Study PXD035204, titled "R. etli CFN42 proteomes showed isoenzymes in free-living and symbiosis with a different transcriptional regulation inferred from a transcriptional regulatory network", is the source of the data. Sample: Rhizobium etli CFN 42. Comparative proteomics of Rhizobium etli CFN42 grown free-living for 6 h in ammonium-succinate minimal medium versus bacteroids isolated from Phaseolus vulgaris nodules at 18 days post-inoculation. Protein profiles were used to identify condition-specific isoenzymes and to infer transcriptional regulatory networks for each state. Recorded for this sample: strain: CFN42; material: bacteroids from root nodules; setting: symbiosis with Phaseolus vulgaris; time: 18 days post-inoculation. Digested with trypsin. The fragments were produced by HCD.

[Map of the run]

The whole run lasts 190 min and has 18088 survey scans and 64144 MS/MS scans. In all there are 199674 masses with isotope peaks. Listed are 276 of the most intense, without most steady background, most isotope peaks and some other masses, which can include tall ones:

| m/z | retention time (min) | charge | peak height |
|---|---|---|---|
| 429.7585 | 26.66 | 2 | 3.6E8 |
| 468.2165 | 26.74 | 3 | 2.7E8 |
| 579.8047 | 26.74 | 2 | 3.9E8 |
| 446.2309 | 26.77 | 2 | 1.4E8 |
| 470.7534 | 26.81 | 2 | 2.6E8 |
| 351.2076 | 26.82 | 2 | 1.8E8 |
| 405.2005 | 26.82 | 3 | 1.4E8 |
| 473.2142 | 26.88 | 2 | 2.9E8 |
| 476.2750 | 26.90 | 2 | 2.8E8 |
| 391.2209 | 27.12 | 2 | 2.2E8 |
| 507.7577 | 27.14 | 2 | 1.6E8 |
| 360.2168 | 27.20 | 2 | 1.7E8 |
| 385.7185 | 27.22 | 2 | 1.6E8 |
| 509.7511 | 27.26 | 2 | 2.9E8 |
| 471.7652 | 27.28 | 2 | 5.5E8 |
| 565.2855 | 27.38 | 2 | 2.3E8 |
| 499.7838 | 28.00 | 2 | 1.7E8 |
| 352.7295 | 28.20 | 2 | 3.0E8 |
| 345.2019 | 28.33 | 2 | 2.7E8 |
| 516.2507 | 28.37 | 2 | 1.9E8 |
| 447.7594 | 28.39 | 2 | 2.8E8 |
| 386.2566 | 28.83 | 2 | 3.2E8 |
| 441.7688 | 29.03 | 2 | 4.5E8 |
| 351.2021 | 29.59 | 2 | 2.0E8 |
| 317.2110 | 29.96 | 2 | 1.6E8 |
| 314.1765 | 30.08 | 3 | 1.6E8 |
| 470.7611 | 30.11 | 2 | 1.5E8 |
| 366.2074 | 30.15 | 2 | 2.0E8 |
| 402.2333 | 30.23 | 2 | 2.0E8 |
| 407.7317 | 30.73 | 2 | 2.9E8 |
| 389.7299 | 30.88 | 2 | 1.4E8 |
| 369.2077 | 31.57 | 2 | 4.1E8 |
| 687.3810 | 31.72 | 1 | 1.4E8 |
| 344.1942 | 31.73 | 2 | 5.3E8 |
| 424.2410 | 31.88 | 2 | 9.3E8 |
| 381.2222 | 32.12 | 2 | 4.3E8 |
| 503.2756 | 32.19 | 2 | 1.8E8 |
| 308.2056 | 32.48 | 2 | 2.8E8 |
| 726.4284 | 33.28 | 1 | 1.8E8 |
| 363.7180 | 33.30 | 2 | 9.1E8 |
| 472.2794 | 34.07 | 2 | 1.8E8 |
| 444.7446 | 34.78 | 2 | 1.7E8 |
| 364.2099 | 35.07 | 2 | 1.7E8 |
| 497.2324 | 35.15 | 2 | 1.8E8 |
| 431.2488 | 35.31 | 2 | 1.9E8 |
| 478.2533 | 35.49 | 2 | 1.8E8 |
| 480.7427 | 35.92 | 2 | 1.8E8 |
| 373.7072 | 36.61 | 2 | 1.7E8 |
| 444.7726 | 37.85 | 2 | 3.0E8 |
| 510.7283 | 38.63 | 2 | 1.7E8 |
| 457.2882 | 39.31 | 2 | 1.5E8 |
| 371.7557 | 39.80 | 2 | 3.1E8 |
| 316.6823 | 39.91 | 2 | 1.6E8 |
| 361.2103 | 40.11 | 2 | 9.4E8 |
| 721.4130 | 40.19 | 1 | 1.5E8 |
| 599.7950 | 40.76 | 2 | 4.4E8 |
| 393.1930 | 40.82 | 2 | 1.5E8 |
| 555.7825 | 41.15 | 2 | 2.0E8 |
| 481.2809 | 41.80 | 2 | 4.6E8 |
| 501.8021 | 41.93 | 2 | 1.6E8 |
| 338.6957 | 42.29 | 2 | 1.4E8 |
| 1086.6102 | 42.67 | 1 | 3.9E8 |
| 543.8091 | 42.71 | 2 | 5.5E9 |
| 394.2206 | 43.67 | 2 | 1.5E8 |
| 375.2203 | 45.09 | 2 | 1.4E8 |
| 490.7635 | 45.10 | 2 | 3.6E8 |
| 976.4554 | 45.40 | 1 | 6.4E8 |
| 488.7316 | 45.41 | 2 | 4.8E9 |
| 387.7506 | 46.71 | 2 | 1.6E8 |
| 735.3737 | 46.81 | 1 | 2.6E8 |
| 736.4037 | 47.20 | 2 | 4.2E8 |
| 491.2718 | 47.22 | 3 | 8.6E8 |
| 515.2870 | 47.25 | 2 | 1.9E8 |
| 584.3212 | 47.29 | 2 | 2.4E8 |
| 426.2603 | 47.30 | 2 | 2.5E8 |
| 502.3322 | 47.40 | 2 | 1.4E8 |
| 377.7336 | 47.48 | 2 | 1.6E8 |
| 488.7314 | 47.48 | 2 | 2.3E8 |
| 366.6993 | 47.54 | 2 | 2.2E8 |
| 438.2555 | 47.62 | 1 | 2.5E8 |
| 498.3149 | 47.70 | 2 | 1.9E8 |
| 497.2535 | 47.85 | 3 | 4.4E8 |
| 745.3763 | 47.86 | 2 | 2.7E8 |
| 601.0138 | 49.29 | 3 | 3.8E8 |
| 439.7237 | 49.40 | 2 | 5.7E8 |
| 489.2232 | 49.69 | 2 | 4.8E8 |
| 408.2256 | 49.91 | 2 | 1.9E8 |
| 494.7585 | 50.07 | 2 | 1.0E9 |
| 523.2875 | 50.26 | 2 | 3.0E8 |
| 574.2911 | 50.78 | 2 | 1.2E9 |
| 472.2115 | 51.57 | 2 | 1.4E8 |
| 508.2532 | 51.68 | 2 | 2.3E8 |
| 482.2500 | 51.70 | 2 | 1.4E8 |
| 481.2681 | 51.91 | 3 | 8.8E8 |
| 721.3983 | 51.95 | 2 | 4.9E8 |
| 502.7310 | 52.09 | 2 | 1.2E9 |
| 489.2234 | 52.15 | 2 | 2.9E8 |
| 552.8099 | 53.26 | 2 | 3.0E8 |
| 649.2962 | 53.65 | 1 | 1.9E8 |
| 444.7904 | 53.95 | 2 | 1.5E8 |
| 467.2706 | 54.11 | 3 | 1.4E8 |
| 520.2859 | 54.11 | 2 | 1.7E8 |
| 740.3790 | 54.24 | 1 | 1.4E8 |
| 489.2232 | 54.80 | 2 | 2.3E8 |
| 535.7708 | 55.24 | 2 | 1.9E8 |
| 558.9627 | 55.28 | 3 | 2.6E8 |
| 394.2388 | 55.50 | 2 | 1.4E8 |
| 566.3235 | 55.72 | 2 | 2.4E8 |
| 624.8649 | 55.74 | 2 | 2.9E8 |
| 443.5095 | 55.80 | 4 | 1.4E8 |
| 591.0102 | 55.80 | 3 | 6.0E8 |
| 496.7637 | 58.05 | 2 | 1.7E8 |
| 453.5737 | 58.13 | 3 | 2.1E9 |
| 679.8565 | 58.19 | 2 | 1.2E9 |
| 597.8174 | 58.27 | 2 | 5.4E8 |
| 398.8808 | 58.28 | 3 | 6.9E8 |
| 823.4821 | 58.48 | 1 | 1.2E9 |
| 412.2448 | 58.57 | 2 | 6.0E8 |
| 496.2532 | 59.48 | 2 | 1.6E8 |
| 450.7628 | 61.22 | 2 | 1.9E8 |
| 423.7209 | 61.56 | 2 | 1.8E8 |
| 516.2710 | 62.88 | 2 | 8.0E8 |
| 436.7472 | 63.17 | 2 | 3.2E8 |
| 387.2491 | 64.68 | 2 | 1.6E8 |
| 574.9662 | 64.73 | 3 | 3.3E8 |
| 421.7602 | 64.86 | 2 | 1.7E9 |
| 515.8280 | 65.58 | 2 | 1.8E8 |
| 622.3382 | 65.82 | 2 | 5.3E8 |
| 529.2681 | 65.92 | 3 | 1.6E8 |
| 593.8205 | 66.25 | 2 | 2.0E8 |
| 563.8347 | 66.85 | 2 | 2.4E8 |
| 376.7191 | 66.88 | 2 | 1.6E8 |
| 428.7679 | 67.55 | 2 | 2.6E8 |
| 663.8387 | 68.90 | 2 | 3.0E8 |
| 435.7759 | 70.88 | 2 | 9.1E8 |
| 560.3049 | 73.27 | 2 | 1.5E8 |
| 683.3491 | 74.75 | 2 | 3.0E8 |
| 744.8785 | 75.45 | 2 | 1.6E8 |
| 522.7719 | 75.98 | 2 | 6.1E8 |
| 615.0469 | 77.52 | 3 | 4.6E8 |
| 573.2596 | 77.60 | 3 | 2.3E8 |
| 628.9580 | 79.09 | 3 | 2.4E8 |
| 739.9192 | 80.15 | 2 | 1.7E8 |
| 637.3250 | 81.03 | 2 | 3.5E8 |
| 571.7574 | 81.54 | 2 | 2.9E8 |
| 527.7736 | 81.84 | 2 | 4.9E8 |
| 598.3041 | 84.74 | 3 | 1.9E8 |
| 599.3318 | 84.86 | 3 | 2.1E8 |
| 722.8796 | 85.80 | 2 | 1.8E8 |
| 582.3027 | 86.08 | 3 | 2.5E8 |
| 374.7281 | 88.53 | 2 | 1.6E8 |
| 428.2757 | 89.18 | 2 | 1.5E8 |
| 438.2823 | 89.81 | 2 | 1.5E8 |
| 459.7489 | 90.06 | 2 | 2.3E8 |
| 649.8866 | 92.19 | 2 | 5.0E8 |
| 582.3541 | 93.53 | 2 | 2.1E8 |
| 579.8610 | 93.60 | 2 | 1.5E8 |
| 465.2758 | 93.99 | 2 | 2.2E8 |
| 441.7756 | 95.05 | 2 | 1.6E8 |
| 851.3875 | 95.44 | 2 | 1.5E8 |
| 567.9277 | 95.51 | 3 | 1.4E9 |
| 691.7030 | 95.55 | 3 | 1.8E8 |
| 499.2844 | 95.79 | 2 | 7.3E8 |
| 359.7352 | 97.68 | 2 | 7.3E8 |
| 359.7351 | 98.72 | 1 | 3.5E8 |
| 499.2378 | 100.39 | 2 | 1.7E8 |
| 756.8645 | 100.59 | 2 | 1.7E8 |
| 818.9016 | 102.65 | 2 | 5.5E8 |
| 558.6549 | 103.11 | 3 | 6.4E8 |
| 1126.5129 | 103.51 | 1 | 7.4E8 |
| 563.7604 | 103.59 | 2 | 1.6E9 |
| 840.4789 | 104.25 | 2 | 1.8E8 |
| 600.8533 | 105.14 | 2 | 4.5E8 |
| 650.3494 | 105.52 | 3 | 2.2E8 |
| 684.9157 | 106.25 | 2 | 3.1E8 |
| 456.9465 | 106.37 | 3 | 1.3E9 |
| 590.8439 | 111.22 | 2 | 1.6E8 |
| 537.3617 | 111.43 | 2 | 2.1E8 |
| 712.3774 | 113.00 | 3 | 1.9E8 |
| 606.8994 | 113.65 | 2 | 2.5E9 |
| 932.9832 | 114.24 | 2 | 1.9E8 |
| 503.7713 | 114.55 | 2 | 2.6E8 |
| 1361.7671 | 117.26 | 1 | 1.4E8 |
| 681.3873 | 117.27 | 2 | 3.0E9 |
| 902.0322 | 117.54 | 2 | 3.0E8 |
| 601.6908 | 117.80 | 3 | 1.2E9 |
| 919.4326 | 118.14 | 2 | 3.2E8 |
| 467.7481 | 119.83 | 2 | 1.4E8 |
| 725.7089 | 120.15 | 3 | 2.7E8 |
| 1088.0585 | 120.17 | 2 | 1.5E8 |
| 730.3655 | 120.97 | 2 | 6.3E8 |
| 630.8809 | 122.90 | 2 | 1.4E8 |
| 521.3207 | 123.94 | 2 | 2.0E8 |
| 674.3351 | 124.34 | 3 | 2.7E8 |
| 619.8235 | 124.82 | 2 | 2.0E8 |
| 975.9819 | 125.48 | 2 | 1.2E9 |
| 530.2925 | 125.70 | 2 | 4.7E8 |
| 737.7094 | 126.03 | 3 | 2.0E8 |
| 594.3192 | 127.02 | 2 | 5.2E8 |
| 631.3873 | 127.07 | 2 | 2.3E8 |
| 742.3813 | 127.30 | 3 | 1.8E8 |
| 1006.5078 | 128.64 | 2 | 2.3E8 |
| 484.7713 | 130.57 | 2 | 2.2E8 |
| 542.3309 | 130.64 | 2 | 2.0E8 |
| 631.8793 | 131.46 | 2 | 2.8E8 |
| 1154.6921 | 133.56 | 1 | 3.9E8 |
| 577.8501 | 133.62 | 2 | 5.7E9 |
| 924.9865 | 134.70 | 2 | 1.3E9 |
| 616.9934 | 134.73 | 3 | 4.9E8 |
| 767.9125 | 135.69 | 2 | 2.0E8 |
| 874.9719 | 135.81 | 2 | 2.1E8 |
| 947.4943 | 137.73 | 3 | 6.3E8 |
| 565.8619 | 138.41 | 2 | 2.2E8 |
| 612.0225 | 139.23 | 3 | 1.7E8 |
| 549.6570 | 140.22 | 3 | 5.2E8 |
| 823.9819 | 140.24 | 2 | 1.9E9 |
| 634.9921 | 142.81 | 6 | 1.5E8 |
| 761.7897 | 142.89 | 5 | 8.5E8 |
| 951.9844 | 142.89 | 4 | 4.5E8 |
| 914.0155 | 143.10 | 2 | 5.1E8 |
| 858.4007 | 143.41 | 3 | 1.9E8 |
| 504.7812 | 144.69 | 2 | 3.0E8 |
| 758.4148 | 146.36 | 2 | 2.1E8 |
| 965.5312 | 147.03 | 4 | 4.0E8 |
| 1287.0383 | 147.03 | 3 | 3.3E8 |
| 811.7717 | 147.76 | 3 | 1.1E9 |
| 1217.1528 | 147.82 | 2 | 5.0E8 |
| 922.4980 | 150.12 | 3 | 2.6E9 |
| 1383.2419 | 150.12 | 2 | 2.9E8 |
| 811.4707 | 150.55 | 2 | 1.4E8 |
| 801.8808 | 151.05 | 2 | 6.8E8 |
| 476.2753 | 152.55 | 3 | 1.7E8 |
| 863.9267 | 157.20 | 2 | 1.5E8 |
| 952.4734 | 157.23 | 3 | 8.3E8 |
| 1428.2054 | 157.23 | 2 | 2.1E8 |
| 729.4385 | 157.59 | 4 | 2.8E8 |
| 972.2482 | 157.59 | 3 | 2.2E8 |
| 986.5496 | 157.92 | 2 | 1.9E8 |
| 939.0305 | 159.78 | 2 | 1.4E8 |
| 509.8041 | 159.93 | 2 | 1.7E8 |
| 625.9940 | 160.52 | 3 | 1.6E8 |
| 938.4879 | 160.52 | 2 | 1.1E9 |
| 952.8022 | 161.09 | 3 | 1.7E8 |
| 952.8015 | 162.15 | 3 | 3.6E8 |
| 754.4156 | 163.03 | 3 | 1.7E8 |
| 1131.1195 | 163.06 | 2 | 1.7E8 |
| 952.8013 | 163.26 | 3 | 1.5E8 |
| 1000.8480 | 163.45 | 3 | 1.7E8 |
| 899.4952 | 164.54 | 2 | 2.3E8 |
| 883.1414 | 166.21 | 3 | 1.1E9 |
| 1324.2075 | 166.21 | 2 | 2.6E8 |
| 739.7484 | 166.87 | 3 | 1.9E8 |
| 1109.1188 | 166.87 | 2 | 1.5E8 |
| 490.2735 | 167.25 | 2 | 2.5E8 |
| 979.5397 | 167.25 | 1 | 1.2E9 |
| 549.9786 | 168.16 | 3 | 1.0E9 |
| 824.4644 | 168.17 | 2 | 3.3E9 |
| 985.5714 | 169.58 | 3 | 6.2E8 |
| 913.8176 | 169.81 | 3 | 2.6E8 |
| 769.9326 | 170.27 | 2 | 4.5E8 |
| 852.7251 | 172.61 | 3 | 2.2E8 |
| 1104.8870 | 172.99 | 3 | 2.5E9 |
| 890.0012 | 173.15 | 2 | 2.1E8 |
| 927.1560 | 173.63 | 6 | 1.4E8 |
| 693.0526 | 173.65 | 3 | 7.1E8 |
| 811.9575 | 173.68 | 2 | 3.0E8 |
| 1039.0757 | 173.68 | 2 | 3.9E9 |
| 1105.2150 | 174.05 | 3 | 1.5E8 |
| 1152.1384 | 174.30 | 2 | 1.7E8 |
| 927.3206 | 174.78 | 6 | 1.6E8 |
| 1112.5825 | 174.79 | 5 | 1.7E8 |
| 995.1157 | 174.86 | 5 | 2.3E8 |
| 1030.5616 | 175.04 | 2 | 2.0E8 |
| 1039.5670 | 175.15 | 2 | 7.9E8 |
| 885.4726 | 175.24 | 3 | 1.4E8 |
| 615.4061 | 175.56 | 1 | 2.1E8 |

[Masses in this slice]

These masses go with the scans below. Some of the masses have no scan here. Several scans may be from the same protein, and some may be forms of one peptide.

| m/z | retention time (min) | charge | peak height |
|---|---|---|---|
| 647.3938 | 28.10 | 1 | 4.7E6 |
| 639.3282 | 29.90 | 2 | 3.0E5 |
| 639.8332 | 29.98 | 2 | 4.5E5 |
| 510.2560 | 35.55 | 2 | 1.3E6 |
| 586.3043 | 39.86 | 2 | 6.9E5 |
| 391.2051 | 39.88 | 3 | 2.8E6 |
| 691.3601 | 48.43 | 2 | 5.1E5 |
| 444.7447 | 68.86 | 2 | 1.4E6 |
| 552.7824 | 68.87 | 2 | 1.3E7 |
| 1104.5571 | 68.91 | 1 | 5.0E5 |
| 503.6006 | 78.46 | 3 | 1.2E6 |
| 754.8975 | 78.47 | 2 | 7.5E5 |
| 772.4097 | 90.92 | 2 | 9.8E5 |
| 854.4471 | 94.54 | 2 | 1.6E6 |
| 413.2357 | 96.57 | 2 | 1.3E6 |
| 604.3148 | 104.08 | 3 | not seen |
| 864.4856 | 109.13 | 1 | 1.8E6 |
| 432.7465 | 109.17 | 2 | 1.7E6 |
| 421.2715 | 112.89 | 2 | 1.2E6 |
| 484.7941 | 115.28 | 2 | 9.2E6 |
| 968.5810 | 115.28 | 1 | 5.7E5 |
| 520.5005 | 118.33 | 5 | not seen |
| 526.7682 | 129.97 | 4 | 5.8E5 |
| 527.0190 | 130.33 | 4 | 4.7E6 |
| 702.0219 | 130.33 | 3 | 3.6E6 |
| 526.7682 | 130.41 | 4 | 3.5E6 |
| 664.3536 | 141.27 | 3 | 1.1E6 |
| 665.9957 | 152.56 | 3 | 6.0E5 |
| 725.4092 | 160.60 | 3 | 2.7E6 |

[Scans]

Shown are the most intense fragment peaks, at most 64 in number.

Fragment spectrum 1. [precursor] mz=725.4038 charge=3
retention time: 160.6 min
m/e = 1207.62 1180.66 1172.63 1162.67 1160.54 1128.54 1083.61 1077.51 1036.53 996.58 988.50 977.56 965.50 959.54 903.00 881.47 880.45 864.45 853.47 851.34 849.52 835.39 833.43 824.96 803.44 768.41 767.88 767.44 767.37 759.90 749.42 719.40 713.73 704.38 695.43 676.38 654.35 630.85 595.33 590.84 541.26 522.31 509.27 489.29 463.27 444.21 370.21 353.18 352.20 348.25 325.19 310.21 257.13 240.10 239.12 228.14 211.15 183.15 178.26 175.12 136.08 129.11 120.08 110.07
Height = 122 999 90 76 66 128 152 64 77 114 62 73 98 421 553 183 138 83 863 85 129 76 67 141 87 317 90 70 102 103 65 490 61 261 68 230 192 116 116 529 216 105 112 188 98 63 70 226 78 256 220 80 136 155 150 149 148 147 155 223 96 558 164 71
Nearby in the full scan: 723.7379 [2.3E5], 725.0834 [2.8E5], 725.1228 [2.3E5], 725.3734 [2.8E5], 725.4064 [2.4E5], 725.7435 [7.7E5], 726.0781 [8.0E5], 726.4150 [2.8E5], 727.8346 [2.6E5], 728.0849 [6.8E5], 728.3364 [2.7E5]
Matched peaks:
175.12  y1
489.29  y8^2+
595.33  y10^2+
630.85  y11^2+
704.38  y12^2+
768.41  y13^2+
824.96  y14^2+
853.47  y15^2+
903.00  y16^2+
959.54  y17^2+
257.13  b2
370.21  b3
1172.63  y10-NH3
759.90  y13-NH3^2+
239.12  b2-H2O
240.10  b2-NH3
352.20  b3-H2O
353.18  b3-NH3
509.27  b5-NH3
719.40  parent-H2O^3+
120.08  imm(F)
Candidates:
- QQIVGLQFAPDFVGRPFVR [firm, 99%]

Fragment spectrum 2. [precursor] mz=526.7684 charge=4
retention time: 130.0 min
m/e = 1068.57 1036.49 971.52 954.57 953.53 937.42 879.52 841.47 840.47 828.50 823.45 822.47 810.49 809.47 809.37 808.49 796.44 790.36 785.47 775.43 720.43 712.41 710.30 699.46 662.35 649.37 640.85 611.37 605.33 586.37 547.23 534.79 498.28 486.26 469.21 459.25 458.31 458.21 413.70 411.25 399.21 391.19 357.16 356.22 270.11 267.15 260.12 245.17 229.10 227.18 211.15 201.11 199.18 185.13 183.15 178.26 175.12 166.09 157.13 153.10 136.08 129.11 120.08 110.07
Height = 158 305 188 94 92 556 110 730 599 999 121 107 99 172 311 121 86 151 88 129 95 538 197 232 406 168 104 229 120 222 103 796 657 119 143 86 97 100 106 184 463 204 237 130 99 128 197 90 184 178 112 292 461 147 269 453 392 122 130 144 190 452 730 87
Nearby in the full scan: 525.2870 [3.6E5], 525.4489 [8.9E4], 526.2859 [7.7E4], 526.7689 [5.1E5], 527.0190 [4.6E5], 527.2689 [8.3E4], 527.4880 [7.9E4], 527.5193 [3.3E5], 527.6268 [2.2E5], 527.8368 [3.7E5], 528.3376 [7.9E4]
Matched peaks:
175.12  y1
399.21  y3
498.28  y4
611.37  y5
712.41  y6
840.47  y7
971.52  y8
486.26  y8^2+
1068.57  y9
534.79  y9^2+
547.23  b4
710.30  b5
809.37  b6
937.42  b7
469.21  b7^2+
1036.49  b8
822.47  y7-H2O
823.45  y7-NH3
267.15  a2
201.11  internal-PM-CO
229.10  internal-PM
357.16  internal-PMQ
458.21  internal-PMQT
110.07  imm(H)
120.08  imm(F)
136.08  imm(Y)
Candidates:
- FFDHYVQVPMQTLVSHR [firm, 99%]

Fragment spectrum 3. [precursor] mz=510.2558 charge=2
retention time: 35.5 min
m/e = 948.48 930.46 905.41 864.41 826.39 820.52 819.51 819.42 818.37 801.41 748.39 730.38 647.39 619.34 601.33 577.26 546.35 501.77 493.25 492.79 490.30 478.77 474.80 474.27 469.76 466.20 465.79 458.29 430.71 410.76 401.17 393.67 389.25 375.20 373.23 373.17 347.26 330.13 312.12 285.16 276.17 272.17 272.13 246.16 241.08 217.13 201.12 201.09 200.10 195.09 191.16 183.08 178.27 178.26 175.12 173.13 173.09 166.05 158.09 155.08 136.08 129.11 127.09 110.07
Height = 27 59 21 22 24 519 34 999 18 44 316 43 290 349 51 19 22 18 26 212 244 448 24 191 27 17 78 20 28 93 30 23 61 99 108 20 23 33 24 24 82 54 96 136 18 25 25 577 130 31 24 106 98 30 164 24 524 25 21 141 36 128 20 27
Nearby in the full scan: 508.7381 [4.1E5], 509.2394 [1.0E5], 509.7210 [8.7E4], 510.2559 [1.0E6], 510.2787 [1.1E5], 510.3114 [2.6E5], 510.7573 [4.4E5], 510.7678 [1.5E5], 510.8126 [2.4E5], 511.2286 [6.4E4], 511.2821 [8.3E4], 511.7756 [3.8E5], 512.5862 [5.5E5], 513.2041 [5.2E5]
Matched peaks:
175.12  y1
276.17  y2
389.25  y3
490.30  y4
619.34  y5
748.39  y6
819.42  y7
201.09  b2
272.13  b3
401.17  b4
158.09  y1-NH3
601.33  y5-H2O
730.38  y6-H2O
801.41  y7-H2O
930.46  y8-H2O
183.08  b2-H2O
173.09  a2
373.17  a4
312.12  internal-EAE-H2O
330.13  internal-EAE
Candidates:
- AEAEETITR [firm, 99%]

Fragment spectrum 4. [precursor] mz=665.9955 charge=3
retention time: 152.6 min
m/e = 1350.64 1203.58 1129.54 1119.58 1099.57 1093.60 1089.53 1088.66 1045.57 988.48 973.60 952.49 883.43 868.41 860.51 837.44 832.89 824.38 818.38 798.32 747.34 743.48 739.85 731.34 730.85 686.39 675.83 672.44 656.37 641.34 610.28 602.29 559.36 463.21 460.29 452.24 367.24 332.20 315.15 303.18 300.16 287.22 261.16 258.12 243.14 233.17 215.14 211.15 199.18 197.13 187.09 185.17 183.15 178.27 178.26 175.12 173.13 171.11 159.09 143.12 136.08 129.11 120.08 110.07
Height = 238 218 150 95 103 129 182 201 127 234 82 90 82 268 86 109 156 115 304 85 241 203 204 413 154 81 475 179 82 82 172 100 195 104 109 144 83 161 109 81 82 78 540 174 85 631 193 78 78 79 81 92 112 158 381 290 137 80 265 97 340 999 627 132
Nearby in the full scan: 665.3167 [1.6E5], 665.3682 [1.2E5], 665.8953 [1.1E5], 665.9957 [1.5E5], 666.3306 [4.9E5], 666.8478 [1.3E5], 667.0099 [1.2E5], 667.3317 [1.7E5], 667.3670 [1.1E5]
Matched peaks:
175.12  y1
303.18  y3
463.21  y4
610.28  y5
747.34  y6
818.38  y7
988.48  y9
1089.53  y10
1203.58  y11
602.29  y11^2+
1350.64  y12
675.83  y12^2+
739.85  y13^2+
832.89  y14^2+
868.41  y15^2+
261.16  b2
332.20  b3
730.85  y13-H2O^2+
731.34  y13-NH3^2+
824.38  y14-NH3^2+
233.17  a2
143.12  internal-GL-CO
171.11  internal-GL
258.12  internal-AW
315.15  internal-WQ
110.07  imm(H)
120.08  imm(F)
159.09  imm(W)
Candidates:
- LFAWQFNTGLAHFC[Carbamidomethyl]AGR [firm, 99%]

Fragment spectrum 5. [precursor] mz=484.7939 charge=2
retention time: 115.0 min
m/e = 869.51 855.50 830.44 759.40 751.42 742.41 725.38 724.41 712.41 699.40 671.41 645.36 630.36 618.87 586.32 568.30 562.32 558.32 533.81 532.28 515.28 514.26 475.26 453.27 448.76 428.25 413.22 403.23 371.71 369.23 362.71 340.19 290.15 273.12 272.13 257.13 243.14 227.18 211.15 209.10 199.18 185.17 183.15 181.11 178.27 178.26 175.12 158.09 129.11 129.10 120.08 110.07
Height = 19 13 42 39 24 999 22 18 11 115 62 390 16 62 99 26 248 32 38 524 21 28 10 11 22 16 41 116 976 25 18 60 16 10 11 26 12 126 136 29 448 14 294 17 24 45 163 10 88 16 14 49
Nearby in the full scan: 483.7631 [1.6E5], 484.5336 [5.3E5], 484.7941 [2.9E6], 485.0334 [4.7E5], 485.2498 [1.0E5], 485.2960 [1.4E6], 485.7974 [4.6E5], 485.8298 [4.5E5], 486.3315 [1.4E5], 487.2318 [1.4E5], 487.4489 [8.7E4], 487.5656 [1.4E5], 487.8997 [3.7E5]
Matched peaks:
175.12  y1
290.15  y2
403.23  y3
532.28  y4
645.36  y5
742.41  y6
371.71  y6^2+
855.50  y7
428.25  y7^2+
227.18  b2
158.09  y1-NH3
273.12  y2-NH3
514.26  y4-H2O
725.38  y6-NH3
362.71  y6-H2O^2+
199.18  a2
183.15  internal-LP-CO
211.15  internal-LP
243.14  internal-LE
340.19  internal-PLE
453.27  internal-LPLE
568.30  internal-PLEID
Candidates:
- LLPLEIDR [firm, 99%]
Probable second peptide in the scan: RLGMGALLGVAQGSVRPPR, charge 4, m/z 484.53; its peaks: y3 369.23, b5 515.28, b6 586.32, b7 699.40, b9 869.51

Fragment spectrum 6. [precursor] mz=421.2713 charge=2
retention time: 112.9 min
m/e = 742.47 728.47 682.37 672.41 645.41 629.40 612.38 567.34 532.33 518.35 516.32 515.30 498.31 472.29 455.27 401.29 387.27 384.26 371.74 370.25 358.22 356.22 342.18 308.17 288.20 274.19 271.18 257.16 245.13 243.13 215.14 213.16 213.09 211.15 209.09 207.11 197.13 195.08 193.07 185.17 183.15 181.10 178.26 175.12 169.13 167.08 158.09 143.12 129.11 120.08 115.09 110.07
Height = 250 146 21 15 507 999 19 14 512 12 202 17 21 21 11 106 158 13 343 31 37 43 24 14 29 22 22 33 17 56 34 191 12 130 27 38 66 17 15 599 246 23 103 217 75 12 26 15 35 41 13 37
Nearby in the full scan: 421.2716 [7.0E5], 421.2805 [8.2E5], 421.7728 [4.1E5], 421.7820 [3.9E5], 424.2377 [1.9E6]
Matched peaks:
175.12  y1
288.20  y2
401.29  y3
532.33  y4
645.41  y5
742.47  y6
371.74  y6^2+
197.13  b2
158.09  y1-NH3
271.18  y2-NH3
384.26  y3-NH3
515.30  y4-NH3
169.13  a2
342.18  internal-PLM
358.22  internal-LML
455.27  internal-PLML
Candidates:
- VPLMLIR [firm, 99%]
Probable second peptide in the scan: LVLELVR, charge 2, m/z 421.28; its peaks: b2 213.16, y2 274.19, y3 387.27, y4 516.32, y5 629.40, y6 728.47

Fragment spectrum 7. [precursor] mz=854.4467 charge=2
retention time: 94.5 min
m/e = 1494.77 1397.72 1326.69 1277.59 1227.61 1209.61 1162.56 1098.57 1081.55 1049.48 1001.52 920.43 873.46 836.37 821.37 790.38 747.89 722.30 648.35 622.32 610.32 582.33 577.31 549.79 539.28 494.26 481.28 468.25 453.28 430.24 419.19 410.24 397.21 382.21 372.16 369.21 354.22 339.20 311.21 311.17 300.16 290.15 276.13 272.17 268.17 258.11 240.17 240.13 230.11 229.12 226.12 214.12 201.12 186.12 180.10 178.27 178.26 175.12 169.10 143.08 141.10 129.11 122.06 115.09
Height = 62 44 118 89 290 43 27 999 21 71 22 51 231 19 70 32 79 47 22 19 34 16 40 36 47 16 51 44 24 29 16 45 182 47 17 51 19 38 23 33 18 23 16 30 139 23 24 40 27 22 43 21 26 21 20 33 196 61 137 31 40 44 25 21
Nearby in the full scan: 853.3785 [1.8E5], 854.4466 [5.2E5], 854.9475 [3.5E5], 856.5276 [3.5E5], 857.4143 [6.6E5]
Matched peaks:
175.12  y1
272.17  y2
430.24  y4
577.31  y5
648.35  y6
873.46  y8
1001.52  y9
1098.57  y10
549.79  y10^2+
1227.61  y11
1326.69  y12
1397.72  y13
1494.77  y14
747.89  y14^2+
143.08  b2
214.12  b3
311.17  b4
382.21  b5
481.28  b6
610.32  b7
1081.55  y10-NH3
1209.61  y11-H2O
115.09  a2
186.12  a3
354.22  a5
453.28  a6
582.33  a7
141.10  internal-AP-CO
169.10  internal-AP
201.12  internal-VE-CO
226.12  internal-PQ
229.12  internal-VE
240.13  internal-AAP
268.17  internal-PAV
300.16  internal-AVE
339.20  internal-APAV
397.21  internal-PAVE
494.26  internal-PAVEP
622.32  internal-PAVEPQ
Candidates:
- AAAPAVEPQPQAFSAPR [firm, 99%]

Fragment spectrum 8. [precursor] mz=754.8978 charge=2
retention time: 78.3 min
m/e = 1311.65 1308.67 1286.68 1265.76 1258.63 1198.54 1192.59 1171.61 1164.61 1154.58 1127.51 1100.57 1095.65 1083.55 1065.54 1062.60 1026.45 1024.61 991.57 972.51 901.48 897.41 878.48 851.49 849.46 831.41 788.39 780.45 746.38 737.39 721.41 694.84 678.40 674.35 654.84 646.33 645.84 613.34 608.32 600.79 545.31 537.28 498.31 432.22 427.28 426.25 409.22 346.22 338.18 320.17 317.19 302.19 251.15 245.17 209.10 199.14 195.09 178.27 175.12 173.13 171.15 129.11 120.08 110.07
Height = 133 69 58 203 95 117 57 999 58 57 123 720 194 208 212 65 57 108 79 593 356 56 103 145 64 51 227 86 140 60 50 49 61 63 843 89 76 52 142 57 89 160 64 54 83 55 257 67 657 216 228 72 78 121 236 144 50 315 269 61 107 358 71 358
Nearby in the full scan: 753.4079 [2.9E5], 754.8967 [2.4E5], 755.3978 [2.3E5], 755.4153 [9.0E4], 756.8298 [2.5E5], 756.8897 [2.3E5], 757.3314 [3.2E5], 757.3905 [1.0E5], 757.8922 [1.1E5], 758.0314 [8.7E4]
Matched peaks:
175.12  y1
317.19  y3
432.22  y4
545.31  y5
674.35  y6
788.39  y7
901.48  y8
972.51  y9
1100.57  y10
1171.61  y11
1308.67  y12
654.84  y12^2+
338.18  b3
409.22  b4
537.28  b5
608.32  b6
721.41  b7
1192.59  b11
1083.55  y10-NH3
1154.58  y11-NH3
645.84  y12-H2O^2+
646.33  y12-NH3^2+
320.17  b3-H2O
173.13  a2
1164.61  a11
746.38  parent-NH3^2+
209.10  internal-HA
251.15  internal-LH
110.07  imm(H)
Candidates:
- SLHAQALNELDAAR [firm, 99%]

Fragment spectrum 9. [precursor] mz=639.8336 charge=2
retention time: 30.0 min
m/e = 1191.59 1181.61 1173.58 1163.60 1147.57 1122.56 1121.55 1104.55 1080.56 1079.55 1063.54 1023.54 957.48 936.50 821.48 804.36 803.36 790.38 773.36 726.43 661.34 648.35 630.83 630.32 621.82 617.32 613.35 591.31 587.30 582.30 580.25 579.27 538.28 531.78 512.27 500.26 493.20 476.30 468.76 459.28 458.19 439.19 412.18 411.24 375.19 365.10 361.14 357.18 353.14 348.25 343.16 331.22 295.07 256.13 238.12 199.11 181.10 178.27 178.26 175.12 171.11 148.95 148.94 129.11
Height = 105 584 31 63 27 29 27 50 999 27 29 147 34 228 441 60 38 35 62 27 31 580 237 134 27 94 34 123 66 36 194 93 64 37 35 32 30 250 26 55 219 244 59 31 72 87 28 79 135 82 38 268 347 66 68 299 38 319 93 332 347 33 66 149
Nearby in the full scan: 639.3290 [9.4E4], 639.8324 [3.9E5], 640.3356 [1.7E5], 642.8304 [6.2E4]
Matched peaks:
175.12  y1
331.22  y2
661.34  y6
790.38  y7
538.28  y10^2+
375.19  b4
617.32  b6
773.36  y7-NH3
957.48  y9-NH3
357.18  b4-H2O
630.32  parent-H2O^2+
630.83  parent-H2O^2+ isotope
Candidates:
- TTTAIEASGDRR as its M+1 isotope [fair, 75%]

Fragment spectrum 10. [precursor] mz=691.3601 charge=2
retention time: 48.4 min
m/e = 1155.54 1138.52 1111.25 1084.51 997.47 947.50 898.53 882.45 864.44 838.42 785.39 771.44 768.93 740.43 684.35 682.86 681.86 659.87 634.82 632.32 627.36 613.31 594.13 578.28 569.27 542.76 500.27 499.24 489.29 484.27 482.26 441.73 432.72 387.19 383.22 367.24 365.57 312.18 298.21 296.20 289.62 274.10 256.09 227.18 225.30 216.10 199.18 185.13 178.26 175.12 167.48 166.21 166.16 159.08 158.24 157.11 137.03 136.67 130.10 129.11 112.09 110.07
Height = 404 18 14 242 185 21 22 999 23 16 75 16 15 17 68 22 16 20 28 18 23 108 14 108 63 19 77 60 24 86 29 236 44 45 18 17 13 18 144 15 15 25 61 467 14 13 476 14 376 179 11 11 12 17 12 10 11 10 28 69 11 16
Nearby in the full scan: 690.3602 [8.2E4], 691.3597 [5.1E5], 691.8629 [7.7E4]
Matched peaks:
175.12  y1
312.18  y2
383.22  y3
484.27  y4
613.31  y5
684.35  y6
785.39  y7
882.45  y8
441.73  y8^2+
997.47  y9
499.24  y9^2+
1084.51  y10
542.76  y10^2+
1155.54  y11
578.28  y11^2+
634.82  y12^2+
227.18  b2
298.21  b3
500.27  b5
157.11  y1-H2O
864.44  y8-H2O
432.72  y8-H2O^2+
1138.52  y11-NH3
569.27  y11-H2O^2+
367.24  b4-H2O
482.26  b5-H2O
199.18  a2
159.08  internal-AS
185.13  internal-LA
256.09  internal-ASD-H2O
274.10  internal-ASD
387.19  internal-LASD
110.07  imm(H)
112.09  imm(R-NH3)
Candidates:
- LLASDPTAETAHR [firm, 99%]

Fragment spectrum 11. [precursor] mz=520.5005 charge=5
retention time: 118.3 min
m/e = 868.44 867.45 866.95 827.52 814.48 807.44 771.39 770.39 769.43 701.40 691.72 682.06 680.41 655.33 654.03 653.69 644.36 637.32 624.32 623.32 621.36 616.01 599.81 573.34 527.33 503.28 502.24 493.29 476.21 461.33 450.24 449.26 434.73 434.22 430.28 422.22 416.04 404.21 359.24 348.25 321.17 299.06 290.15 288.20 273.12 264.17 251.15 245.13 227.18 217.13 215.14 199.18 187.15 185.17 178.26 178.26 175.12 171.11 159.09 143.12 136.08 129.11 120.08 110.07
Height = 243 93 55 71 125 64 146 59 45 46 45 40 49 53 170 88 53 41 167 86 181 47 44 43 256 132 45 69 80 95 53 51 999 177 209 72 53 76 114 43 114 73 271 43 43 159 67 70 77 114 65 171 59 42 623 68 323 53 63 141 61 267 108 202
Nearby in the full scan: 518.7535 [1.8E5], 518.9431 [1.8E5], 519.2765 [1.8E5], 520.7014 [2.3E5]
Matched peaks:
175.12  y1
288.20  y2
359.24  y3
430.28  y4
527.33  y5
264.17  y5^2+
227.18  b2
769.43  b15^2+
653.69  b19^3+
199.18  a2
422.22  internal-HLGN
110.07  imm(H)
654.03  b19^3+ isotope
Candidates:
- LILHSAEGQGHAPLLHLGNIPAAIR [good, 90%]

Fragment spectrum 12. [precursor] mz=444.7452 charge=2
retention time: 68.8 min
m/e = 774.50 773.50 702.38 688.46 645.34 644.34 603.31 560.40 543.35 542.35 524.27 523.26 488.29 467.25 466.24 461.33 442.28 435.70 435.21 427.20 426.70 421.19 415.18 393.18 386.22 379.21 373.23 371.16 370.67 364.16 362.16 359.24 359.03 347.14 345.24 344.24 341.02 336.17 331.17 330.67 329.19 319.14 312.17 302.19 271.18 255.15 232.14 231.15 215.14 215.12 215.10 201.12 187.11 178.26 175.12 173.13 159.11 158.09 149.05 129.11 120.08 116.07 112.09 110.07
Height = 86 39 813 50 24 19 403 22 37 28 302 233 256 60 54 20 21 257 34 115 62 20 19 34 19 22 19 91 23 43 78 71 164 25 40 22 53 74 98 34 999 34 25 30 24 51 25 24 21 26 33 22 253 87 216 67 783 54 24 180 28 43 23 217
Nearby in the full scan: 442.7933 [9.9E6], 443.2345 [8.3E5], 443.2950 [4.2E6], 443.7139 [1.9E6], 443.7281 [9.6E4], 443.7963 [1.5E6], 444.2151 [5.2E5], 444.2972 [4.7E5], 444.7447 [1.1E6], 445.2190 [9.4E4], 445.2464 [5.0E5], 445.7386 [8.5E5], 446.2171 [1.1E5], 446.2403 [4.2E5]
Matched peaks:
175.12  y1
359.24  y3
488.29  y4
603.31  y5
702.38  y6
187.11  b2
158.09  y1-NH3
271.18  y2-NH3
159.11  a2
215.10  internal-VD
415.18  internal-VDEA
112.09  imm(R-NH3)
Candidates:
- SVVDEALR [good, 90%]

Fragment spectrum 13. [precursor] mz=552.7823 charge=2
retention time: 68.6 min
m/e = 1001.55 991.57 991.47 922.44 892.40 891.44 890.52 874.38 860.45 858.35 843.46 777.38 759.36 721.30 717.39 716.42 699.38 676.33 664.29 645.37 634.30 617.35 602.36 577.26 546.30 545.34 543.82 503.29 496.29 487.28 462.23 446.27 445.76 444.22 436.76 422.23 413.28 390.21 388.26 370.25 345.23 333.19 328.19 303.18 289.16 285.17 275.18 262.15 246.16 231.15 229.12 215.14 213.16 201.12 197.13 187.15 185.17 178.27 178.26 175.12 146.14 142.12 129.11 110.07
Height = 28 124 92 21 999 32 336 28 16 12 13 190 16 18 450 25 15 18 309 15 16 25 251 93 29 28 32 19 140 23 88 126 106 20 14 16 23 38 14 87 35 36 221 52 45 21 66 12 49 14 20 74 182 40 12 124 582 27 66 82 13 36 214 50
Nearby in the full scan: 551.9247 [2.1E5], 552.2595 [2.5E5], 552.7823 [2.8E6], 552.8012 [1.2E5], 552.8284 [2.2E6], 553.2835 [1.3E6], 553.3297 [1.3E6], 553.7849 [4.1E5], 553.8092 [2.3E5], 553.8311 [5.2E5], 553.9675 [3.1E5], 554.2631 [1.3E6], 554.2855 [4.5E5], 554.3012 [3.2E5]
Matched peaks:
175.12  y1
262.15  y2
333.19  y3
462.23  y4
577.26  y5
664.29  y6
777.38  y7
892.40  y8
991.47  y9
213.16  b2
328.19  b3
444.22  y4-H2O
759.36  y7-H2O
185.17  a2
201.12  internal-LS
229.12  internal-DL
Candidates:
- LVDLSDEASR [firm, 99%]

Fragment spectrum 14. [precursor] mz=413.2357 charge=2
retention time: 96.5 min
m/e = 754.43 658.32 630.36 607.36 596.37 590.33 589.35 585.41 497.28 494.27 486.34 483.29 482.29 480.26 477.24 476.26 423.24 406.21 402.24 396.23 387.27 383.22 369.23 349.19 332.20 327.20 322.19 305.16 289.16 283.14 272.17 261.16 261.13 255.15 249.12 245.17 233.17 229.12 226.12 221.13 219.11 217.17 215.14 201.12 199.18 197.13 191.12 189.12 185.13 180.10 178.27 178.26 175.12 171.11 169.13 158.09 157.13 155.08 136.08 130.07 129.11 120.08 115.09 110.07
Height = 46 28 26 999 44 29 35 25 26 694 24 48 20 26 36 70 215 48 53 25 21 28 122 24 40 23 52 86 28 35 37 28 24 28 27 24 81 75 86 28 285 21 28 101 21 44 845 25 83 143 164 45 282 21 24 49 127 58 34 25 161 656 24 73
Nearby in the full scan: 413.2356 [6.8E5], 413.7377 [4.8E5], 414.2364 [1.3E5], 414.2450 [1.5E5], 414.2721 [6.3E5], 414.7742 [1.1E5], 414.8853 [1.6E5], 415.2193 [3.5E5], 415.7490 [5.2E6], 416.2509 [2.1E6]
Matched peaks:
175.12  y1
322.19  y2
423.24  y3
494.27  y4
607.36  y5
754.43  y6
219.11  b2
332.20  b3
158.09  y1-NH3
305.16  y2-NH3
406.21  y3-NH3
476.26  y4-H2O
477.24  y4-NH3
589.35  y5-H2O
590.33  y5-NH3
191.12  a2
157.13  internal-LA-CO
185.13  internal-LA
221.13  internal-TF-CO
233.17  internal-FL-CO
249.12  internal-TF
261.16  internal-FL
120.08  imm(F)
Candidates:
- AFLATFR [firm, 99%]

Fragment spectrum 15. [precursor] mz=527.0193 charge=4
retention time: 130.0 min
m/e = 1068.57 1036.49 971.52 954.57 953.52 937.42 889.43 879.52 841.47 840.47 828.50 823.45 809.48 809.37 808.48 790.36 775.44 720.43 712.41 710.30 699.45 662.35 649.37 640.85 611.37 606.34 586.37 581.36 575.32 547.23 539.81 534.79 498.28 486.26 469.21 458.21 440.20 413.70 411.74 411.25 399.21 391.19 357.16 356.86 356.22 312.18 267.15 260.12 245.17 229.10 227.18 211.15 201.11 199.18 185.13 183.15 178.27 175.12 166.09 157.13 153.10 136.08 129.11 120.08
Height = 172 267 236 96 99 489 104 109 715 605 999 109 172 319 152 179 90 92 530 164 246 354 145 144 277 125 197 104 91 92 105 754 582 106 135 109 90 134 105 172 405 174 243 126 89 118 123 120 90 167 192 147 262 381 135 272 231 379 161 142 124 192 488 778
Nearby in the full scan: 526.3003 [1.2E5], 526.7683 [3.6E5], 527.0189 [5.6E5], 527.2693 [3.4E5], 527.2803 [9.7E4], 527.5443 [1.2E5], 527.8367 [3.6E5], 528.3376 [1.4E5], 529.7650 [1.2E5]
Matched peaks:
175.12  y1
312.18  y2
399.21  y3
498.28  y4
611.37  y5
712.41  y6
840.47  y7
971.52  y8
486.26  y8^2+
1068.57  y9
534.79  y9^2+
356.86  y9^3+
547.23  b4
710.30  b5
809.37  b6
937.42  b7
469.21  b7^2+
1036.49  b8
823.45  y7-NH3
411.74  y7-H2O^2+
575.32  y10-H2O^2+
267.15  a2
201.11  internal-PM-CO
229.10  internal-PM
357.16  internal-PMQ
458.21  internal-PMQT
120.08  imm(F)
136.08  imm(Y)
841.47  y7 isotope
Candidates:
- FFDHYVQVPMQTLVSHR as its M+1 isotope [firm, 99%]

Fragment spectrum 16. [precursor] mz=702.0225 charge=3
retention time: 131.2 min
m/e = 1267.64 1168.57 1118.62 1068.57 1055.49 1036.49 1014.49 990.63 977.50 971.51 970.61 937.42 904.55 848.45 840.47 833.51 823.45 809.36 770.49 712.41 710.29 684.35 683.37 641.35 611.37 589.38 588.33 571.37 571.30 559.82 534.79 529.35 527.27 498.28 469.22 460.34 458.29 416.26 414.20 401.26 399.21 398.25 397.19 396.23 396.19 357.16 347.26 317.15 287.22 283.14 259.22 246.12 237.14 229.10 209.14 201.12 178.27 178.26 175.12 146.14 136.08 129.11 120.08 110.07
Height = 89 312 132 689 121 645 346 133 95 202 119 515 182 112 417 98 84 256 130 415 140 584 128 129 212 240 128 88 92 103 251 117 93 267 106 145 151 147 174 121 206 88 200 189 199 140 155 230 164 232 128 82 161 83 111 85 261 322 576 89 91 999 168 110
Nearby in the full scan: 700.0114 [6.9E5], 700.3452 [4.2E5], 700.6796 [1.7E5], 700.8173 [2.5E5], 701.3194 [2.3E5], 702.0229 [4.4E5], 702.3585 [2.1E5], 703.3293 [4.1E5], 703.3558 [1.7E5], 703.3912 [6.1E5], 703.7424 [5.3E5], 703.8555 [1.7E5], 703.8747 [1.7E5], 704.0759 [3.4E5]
Same neutral mass as scan 2, in a different charge state. The peaks in common include that scan's y3, y4, y5, y6, y7, y8, y9 and y9^2+.
Matched peaks:
175.12  y1
399.21  y3
498.28  y4
611.37  y5
712.41  y6
840.47  y7
971.51  y8
1068.57  y9
534.79  y9^2+
710.29  b5
809.36  b6
937.42  b7
469.22  b7^2+
1036.49  b8
823.45  y7-NH3
357.16  internal-PMQ
110.07  imm(H)
120.08  imm(F)
136.08  imm(Y)
Candidates:
- FFDHYVQVPMQTLVSHR [firm, 99%]

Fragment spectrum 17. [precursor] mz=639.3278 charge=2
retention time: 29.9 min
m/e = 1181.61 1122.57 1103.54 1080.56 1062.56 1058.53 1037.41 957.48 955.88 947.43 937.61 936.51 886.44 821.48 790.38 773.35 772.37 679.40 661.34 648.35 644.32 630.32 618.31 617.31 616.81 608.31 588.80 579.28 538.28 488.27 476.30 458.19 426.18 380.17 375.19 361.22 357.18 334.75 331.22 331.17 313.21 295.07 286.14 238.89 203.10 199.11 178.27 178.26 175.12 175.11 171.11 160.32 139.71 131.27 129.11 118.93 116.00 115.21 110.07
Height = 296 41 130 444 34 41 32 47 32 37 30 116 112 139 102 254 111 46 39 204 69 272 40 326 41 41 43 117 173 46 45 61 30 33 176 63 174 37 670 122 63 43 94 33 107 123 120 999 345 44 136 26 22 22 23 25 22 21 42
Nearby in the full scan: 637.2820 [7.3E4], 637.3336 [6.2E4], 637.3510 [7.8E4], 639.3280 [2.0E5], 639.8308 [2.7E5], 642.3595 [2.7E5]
Matched peaks:
175.12  y1
331.22  y2
661.34  y6
331.17  y6^2+
790.38  y7
538.28  y10^2+
588.80  y11^2+
203.10  b2
375.19  b4
488.27  b5
617.31  b6
947.43  b10
1103.54  b11
313.21  y2-H2O
644.32  y6-NH3
772.37  y7-H2O
773.35  y7-NH3
886.44  y8-NH3
957.48  y9-NH3
1058.53  y10-NH3
286.14  b3-H2O
357.18  b4-H2O
175.11  a2
630.32  parent-H2O^2+
Candidates:
- TTTAIEASGDRR [firm, 99%]

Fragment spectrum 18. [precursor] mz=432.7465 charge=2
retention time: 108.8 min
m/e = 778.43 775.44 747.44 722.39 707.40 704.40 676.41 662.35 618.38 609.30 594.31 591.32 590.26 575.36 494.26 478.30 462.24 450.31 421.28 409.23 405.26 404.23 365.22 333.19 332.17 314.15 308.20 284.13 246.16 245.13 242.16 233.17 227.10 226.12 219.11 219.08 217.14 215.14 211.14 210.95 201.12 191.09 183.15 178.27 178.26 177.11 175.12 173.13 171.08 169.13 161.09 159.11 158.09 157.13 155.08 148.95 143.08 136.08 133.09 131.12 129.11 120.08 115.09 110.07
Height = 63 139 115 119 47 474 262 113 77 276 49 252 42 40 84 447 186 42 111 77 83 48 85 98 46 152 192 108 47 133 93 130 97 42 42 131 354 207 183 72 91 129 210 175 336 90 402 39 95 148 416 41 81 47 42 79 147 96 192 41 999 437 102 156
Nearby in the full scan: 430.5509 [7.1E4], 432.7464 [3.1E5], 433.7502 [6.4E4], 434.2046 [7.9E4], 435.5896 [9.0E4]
Matched peaks:
161.09  y2
211.14  b2
308.20  b3
421.28  b4
478.30  b5
575.36  b6
704.40  b7
775.44  b8
143.08  y2-H2O
183.15  a2
450.31  a5
676.41  a7
747.44  a8
284.13  internal-GPE
365.22  internal-PPIG
494.26  internal-PIGPE
591.32  internal-PPIGPE
Candidates:
- LPPIGPEAA [firm, 98%]

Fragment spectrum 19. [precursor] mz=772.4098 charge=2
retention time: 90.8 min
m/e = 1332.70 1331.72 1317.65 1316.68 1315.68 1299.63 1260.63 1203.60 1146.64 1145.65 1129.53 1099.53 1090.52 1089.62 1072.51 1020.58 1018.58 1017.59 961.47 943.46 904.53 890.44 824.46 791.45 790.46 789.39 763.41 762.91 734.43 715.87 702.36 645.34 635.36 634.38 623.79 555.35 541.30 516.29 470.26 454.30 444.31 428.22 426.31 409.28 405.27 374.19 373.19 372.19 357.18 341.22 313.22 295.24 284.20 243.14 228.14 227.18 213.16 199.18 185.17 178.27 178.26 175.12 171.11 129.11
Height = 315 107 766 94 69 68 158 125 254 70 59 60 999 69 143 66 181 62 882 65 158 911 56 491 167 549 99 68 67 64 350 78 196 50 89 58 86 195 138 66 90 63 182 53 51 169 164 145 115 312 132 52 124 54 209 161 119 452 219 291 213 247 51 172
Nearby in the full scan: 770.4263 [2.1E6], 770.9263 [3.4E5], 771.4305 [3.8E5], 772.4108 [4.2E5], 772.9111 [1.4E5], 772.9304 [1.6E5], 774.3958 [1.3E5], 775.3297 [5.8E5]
Matched peaks:
175.12  y1
516.29  y5
645.34  y6
702.36  y7
789.39  y8
890.44  y9
961.47  y10
1090.52  y11
1203.60  y12
1260.63  y13
1317.65  y14
715.87  y15^2+
227.18  b2
284.20  b3
341.22  b4
454.30  b5
943.46  y10-H2O
1072.51  y11-H2O
1299.63  y14-H2O
824.46  b9-H2O
199.18  a2
313.22  a4
426.31  a5
763.41  parent-H2O^2+
171.11  internal-LG
228.14  internal-QV
243.14  internal-LE
357.18  internal-GGLE
Candidates:
- LLGGLEATSGEGGQVR [firm, 99%]

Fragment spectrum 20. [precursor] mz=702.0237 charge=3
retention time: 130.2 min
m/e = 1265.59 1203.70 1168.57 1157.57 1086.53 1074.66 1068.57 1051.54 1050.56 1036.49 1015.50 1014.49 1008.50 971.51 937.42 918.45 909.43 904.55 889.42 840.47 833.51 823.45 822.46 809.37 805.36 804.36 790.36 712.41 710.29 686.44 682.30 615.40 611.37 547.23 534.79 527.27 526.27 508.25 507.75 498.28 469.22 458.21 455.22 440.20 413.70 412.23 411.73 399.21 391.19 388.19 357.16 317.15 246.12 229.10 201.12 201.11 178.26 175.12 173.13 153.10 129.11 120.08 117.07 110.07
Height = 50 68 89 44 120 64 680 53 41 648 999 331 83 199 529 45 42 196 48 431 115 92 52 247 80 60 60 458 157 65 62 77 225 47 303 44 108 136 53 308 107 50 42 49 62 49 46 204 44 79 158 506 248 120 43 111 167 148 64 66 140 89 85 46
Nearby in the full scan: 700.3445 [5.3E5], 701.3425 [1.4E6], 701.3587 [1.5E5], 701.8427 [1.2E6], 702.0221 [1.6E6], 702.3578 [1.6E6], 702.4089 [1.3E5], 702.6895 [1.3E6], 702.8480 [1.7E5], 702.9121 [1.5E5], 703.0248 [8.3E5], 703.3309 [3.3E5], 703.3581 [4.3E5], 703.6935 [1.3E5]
The same precursor as scan 16. Recurring here: that scan's y3, y4, y5, y6, y7, y8, y9 and y9^2+.
Matched peaks:
175.12  y1
399.21  y3
498.28  y4
611.37  y5
712.41  y6
840.47  y7
971.51  y8
1068.57  y9
534.79  y9^2+
547.23  b4
710.29  b5
809.37  b6
937.42  b7
469.22  b7^2+
1036.49  b8
822.46  y7-H2O
823.45  y7-NH3
411.73  y7-H2O^2+
412.23  y7-NH3^2+
1050.56  y9-H2O
1051.54  y9-NH3
526.27  y9-NH3^2+
682.30  a5
909.43  a7
1008.50  a8
201.11  internal-PM-CO
229.10  internal-PM
357.16  internal-PMQ
458.21  internal-PMQT
110.07  imm(H)
120.08  imm(F)
Candidates:
- FFDHYVQVPMQTLVSHR [firm, 99%]

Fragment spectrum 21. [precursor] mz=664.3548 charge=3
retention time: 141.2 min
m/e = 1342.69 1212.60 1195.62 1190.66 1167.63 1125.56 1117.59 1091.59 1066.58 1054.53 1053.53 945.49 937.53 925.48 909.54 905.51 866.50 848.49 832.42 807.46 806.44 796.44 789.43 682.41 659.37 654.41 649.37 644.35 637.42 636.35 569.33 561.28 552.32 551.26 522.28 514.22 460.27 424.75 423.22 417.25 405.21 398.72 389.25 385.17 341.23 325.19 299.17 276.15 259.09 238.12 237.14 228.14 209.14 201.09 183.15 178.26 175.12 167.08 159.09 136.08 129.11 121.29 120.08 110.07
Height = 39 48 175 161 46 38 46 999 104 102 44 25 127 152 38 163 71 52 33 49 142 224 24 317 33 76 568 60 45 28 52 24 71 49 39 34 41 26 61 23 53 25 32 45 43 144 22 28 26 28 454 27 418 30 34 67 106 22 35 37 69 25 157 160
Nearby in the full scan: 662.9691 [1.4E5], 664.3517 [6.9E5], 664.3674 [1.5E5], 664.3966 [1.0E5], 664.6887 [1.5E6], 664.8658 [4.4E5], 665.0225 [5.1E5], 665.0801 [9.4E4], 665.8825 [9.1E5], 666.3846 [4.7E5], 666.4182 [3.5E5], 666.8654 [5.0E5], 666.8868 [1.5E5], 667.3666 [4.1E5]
Matched peaks:
175.12  y1
389.25  y3
552.32  y4
649.37  y5
325.19  y5^2+
796.44  y6
398.72  y6^2+
341.23  b3
569.33  b5
682.41  b6
866.50  b8
937.53  b9
1066.58  b10
848.49  b8-H2O
424.75  b8-H2O^2+
460.27  b9-H2O^2+
654.41  a6
909.54  a9
385.17  internal-PSAE
120.08  imm(F)
136.08  imm(Y)
Candidates:
- AIRPMLPSAEQFPYTLR as its M+1 isotope [good, 90%]
Probable second peptide in the scan: HVWVFIELER, charge 2, m/z 664.36; its peaks: b2 237.14, y3 417.25, b3 423.22, b4 522.28, y5 659.37, y6 806.44, y7 905.51, y8 1091.59, y9 1190.66

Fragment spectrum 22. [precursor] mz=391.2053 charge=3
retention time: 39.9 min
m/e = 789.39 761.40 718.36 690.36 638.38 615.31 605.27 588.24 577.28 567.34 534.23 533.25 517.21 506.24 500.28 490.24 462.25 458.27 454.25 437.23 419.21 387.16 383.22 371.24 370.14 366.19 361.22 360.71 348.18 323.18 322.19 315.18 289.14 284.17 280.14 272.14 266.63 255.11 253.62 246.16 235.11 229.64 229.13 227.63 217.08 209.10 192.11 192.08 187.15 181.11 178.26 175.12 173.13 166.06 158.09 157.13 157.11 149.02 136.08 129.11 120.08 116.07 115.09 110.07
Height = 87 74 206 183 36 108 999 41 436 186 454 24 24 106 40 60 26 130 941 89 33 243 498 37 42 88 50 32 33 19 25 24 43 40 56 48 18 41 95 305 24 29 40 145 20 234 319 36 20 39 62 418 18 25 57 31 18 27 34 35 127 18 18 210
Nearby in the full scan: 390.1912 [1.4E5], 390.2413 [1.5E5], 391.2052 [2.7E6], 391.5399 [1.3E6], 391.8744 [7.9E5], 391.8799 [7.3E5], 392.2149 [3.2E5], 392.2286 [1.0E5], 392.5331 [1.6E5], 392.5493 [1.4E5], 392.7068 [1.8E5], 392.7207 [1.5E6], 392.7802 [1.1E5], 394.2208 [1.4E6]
Matched peaks:
175.12  y1
246.16  y2
383.22  y3
192.11  y3^2+
454.25  y4
227.63  y4^2+
567.34  y5
284.17  y5^2+
638.38  y6
272.14  b2
387.16  b3
534.23  b4
605.27  b5
718.36  b6
789.39  b7
157.11  y1-H2O
158.09  y1-NH3
229.13  y2-NH3
366.19  y3-NH3
437.23  y4-NH3
255.11  b2-NH3
370.14  b3-NH3
517.21  b4-NH3
588.24  b5-NH3
490.24  b9-H2O^2+
506.24  a4
577.28  a5
690.36  a6
761.40  a7
181.11  internal-AH-CO
209.10  internal-AH
280.14  internal-AHA
322.19  internal-IAH
419.21  internal-RDF
110.07  imm(H)
120.08  imm(F)
Candidates:
- DRDFAIAHAR [firm, 99%]
Probable second peptide in the scan: RTLEDTPSVR, charge 3, m/z 391.88; its peaks: y3 361.22, b3 371.24, y4 458.27, b4 500.28, b5 615.31

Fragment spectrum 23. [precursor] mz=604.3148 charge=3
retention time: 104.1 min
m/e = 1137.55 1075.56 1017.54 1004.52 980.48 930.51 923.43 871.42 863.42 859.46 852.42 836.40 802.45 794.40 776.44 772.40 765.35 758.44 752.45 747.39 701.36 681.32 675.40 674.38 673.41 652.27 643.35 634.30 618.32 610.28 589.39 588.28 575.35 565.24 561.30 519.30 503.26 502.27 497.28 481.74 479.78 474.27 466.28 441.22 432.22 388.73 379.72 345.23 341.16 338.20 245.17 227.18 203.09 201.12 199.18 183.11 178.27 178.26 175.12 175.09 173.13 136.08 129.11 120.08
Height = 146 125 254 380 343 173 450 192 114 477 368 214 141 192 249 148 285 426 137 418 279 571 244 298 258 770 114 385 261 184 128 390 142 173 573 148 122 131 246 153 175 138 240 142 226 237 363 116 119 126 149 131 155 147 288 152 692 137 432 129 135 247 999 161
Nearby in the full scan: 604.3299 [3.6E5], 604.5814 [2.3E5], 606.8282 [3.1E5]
Matched peaks:
175.12  y1
345.23  y3
474.27  y4
561.30  y5
674.38  y6
802.45  y7
859.46  y8
930.51  y9
1017.54  y10
610.28  b6
681.32  b7
341.16  b7^2+
794.40  b8
441.22  b9^2+
1137.55  b12
863.42  b9-H2O
432.22  b9-H2O^2+
Candidates:
- HGVVC[Carbamidomethyl]GALSAGQLSELGR [firm, 99%]
Probable second peptide in the scan: MAGSLIMAAADR, charge 2, m/z 603.80; its peaks: b2 203.09, y5 503.26, y6 634.30, y7 747.39, y10 1004.52, y11 1075.56

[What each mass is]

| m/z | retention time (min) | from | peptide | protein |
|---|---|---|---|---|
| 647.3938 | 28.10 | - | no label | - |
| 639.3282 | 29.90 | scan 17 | TTTAIEASGDRR | cyaFch1 |
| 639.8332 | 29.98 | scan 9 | TTTAIEASGDRR as its M+1 isotope (uncertain) | cyaFch1, if the peptide is right |
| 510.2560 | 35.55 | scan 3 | AEAEETITR | Regulator protein (Q2KAW0) |
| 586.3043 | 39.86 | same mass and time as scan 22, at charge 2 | DRDFAIAHAR | Regulator protein (Q2KAW0) |
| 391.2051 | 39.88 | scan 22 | DRDFAIAHAR | Regulator protein (Q2KAW0) |
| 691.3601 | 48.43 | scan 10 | LLASDPTAETAHR | Regulator protein (Q2KAW0) |
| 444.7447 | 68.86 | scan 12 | SVVDEALR | Regulator protein (Q2KAW0) |
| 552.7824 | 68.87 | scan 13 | LVDLSDEASR | gstch9 |
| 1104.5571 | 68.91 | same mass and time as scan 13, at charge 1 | LVDLSDEASR | gstch9 |
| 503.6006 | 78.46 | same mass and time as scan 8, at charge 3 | SLHAQALNELDAAR | Oxygen-dependent transcriptional regulator protein, Fnr/CRP family (Q79BF3) |
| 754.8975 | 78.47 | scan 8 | SLHAQALNELDAAR | Oxygen-dependent transcriptional regulator protein, Fnr/CRP family (Q79BF3) |
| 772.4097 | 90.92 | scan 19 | LLGGLEATSGEGGQVR | Regulator protein (Q2KAW0) |
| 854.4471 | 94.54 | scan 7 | AAAPAVEPQPQAFSAPR | Regulator protein (Q2KAW0) |
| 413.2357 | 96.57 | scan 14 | AFLATFR | Hydrolase protein (Q2KAF4) |
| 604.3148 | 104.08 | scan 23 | HGVVC[Carbamidomethyl]GALSAGQLSELGR | Oxygen-dependent transcriptional regulator protein, Fnr/CRP family (Q79BF3) |
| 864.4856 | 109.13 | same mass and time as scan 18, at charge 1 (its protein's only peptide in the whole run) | LPPIGPEAA | plsX (rests on one peptide) |
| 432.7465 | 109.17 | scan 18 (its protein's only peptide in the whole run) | LPPIGPEAA | plsX (rests on one peptide) |
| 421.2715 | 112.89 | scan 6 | VPLMLIR | Hydrolase protein (Q2KAF4) |
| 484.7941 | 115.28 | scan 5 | LLPLEIDR | gstch9 |
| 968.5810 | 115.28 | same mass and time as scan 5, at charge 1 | LLPLEIDR | gstch9 |
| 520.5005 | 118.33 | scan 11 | LILHSAEGQGHAPLLHLGNIPAAIR | Hydrolase protein (Q2KAF4) |
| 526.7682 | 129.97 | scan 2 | FFDHYVQVPMQTLVSHR | gstch9 |
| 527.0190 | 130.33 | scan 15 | FFDHYVQVPMQTLVSHR as its M+1 isotope | gstch9 |
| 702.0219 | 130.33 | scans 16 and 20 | FFDHYVQVPMQTLVSHR | gstch9 |
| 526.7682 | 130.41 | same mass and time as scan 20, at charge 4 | FFDHYVQVPMQTLVSHR | gstch9 |
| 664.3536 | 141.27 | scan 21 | AIRPMLPSAEQFPYTLR as its M+1 isotope | pnp |
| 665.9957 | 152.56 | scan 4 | LFAWQFNTGLAHFC[Carbamidomethyl]AGR | Regulator protein (Q2KAW0) |
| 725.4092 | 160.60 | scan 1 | QQIVGLQFAPDFVGRPFVR | Oxygen-dependent transcriptional regulator protein, Fnr/CRP family (Q79BF3) |

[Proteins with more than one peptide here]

- Scans 1, 8 and 23: 3 peptides of Oxygen-dependent transcriptional regulator protein, Fnr/CRP family (RHE_PD00216, Q79BF3). These scans cover residues 24-41, 83-101 and 136-149 of its 238 residues.
- Scans 2, 5, 13, 15, 16 and 20: 3 peptides of Glutathione S-transferase protein (gstch9, Q2K7I4). These scans cover residues 32-41, 85-92 and 102-118 of its 228 residues.
- Scans 3, 4, 7, 10, 12, 19 and 22: 7 peptides of Regulator protein (RHE_CH01221, Q2KAW0). These scans cover residues 5-20, 182-194, 250-266, 434-441, 450-459, 569-585 and 621-629 of its 669 residues.
- Scans 6, 11 and 14: 3 peptides of Hydrolase protein (RHE_CH01379, Q2KAF4). These scans cover residues 239-245 and 267-298 of its 298 residues.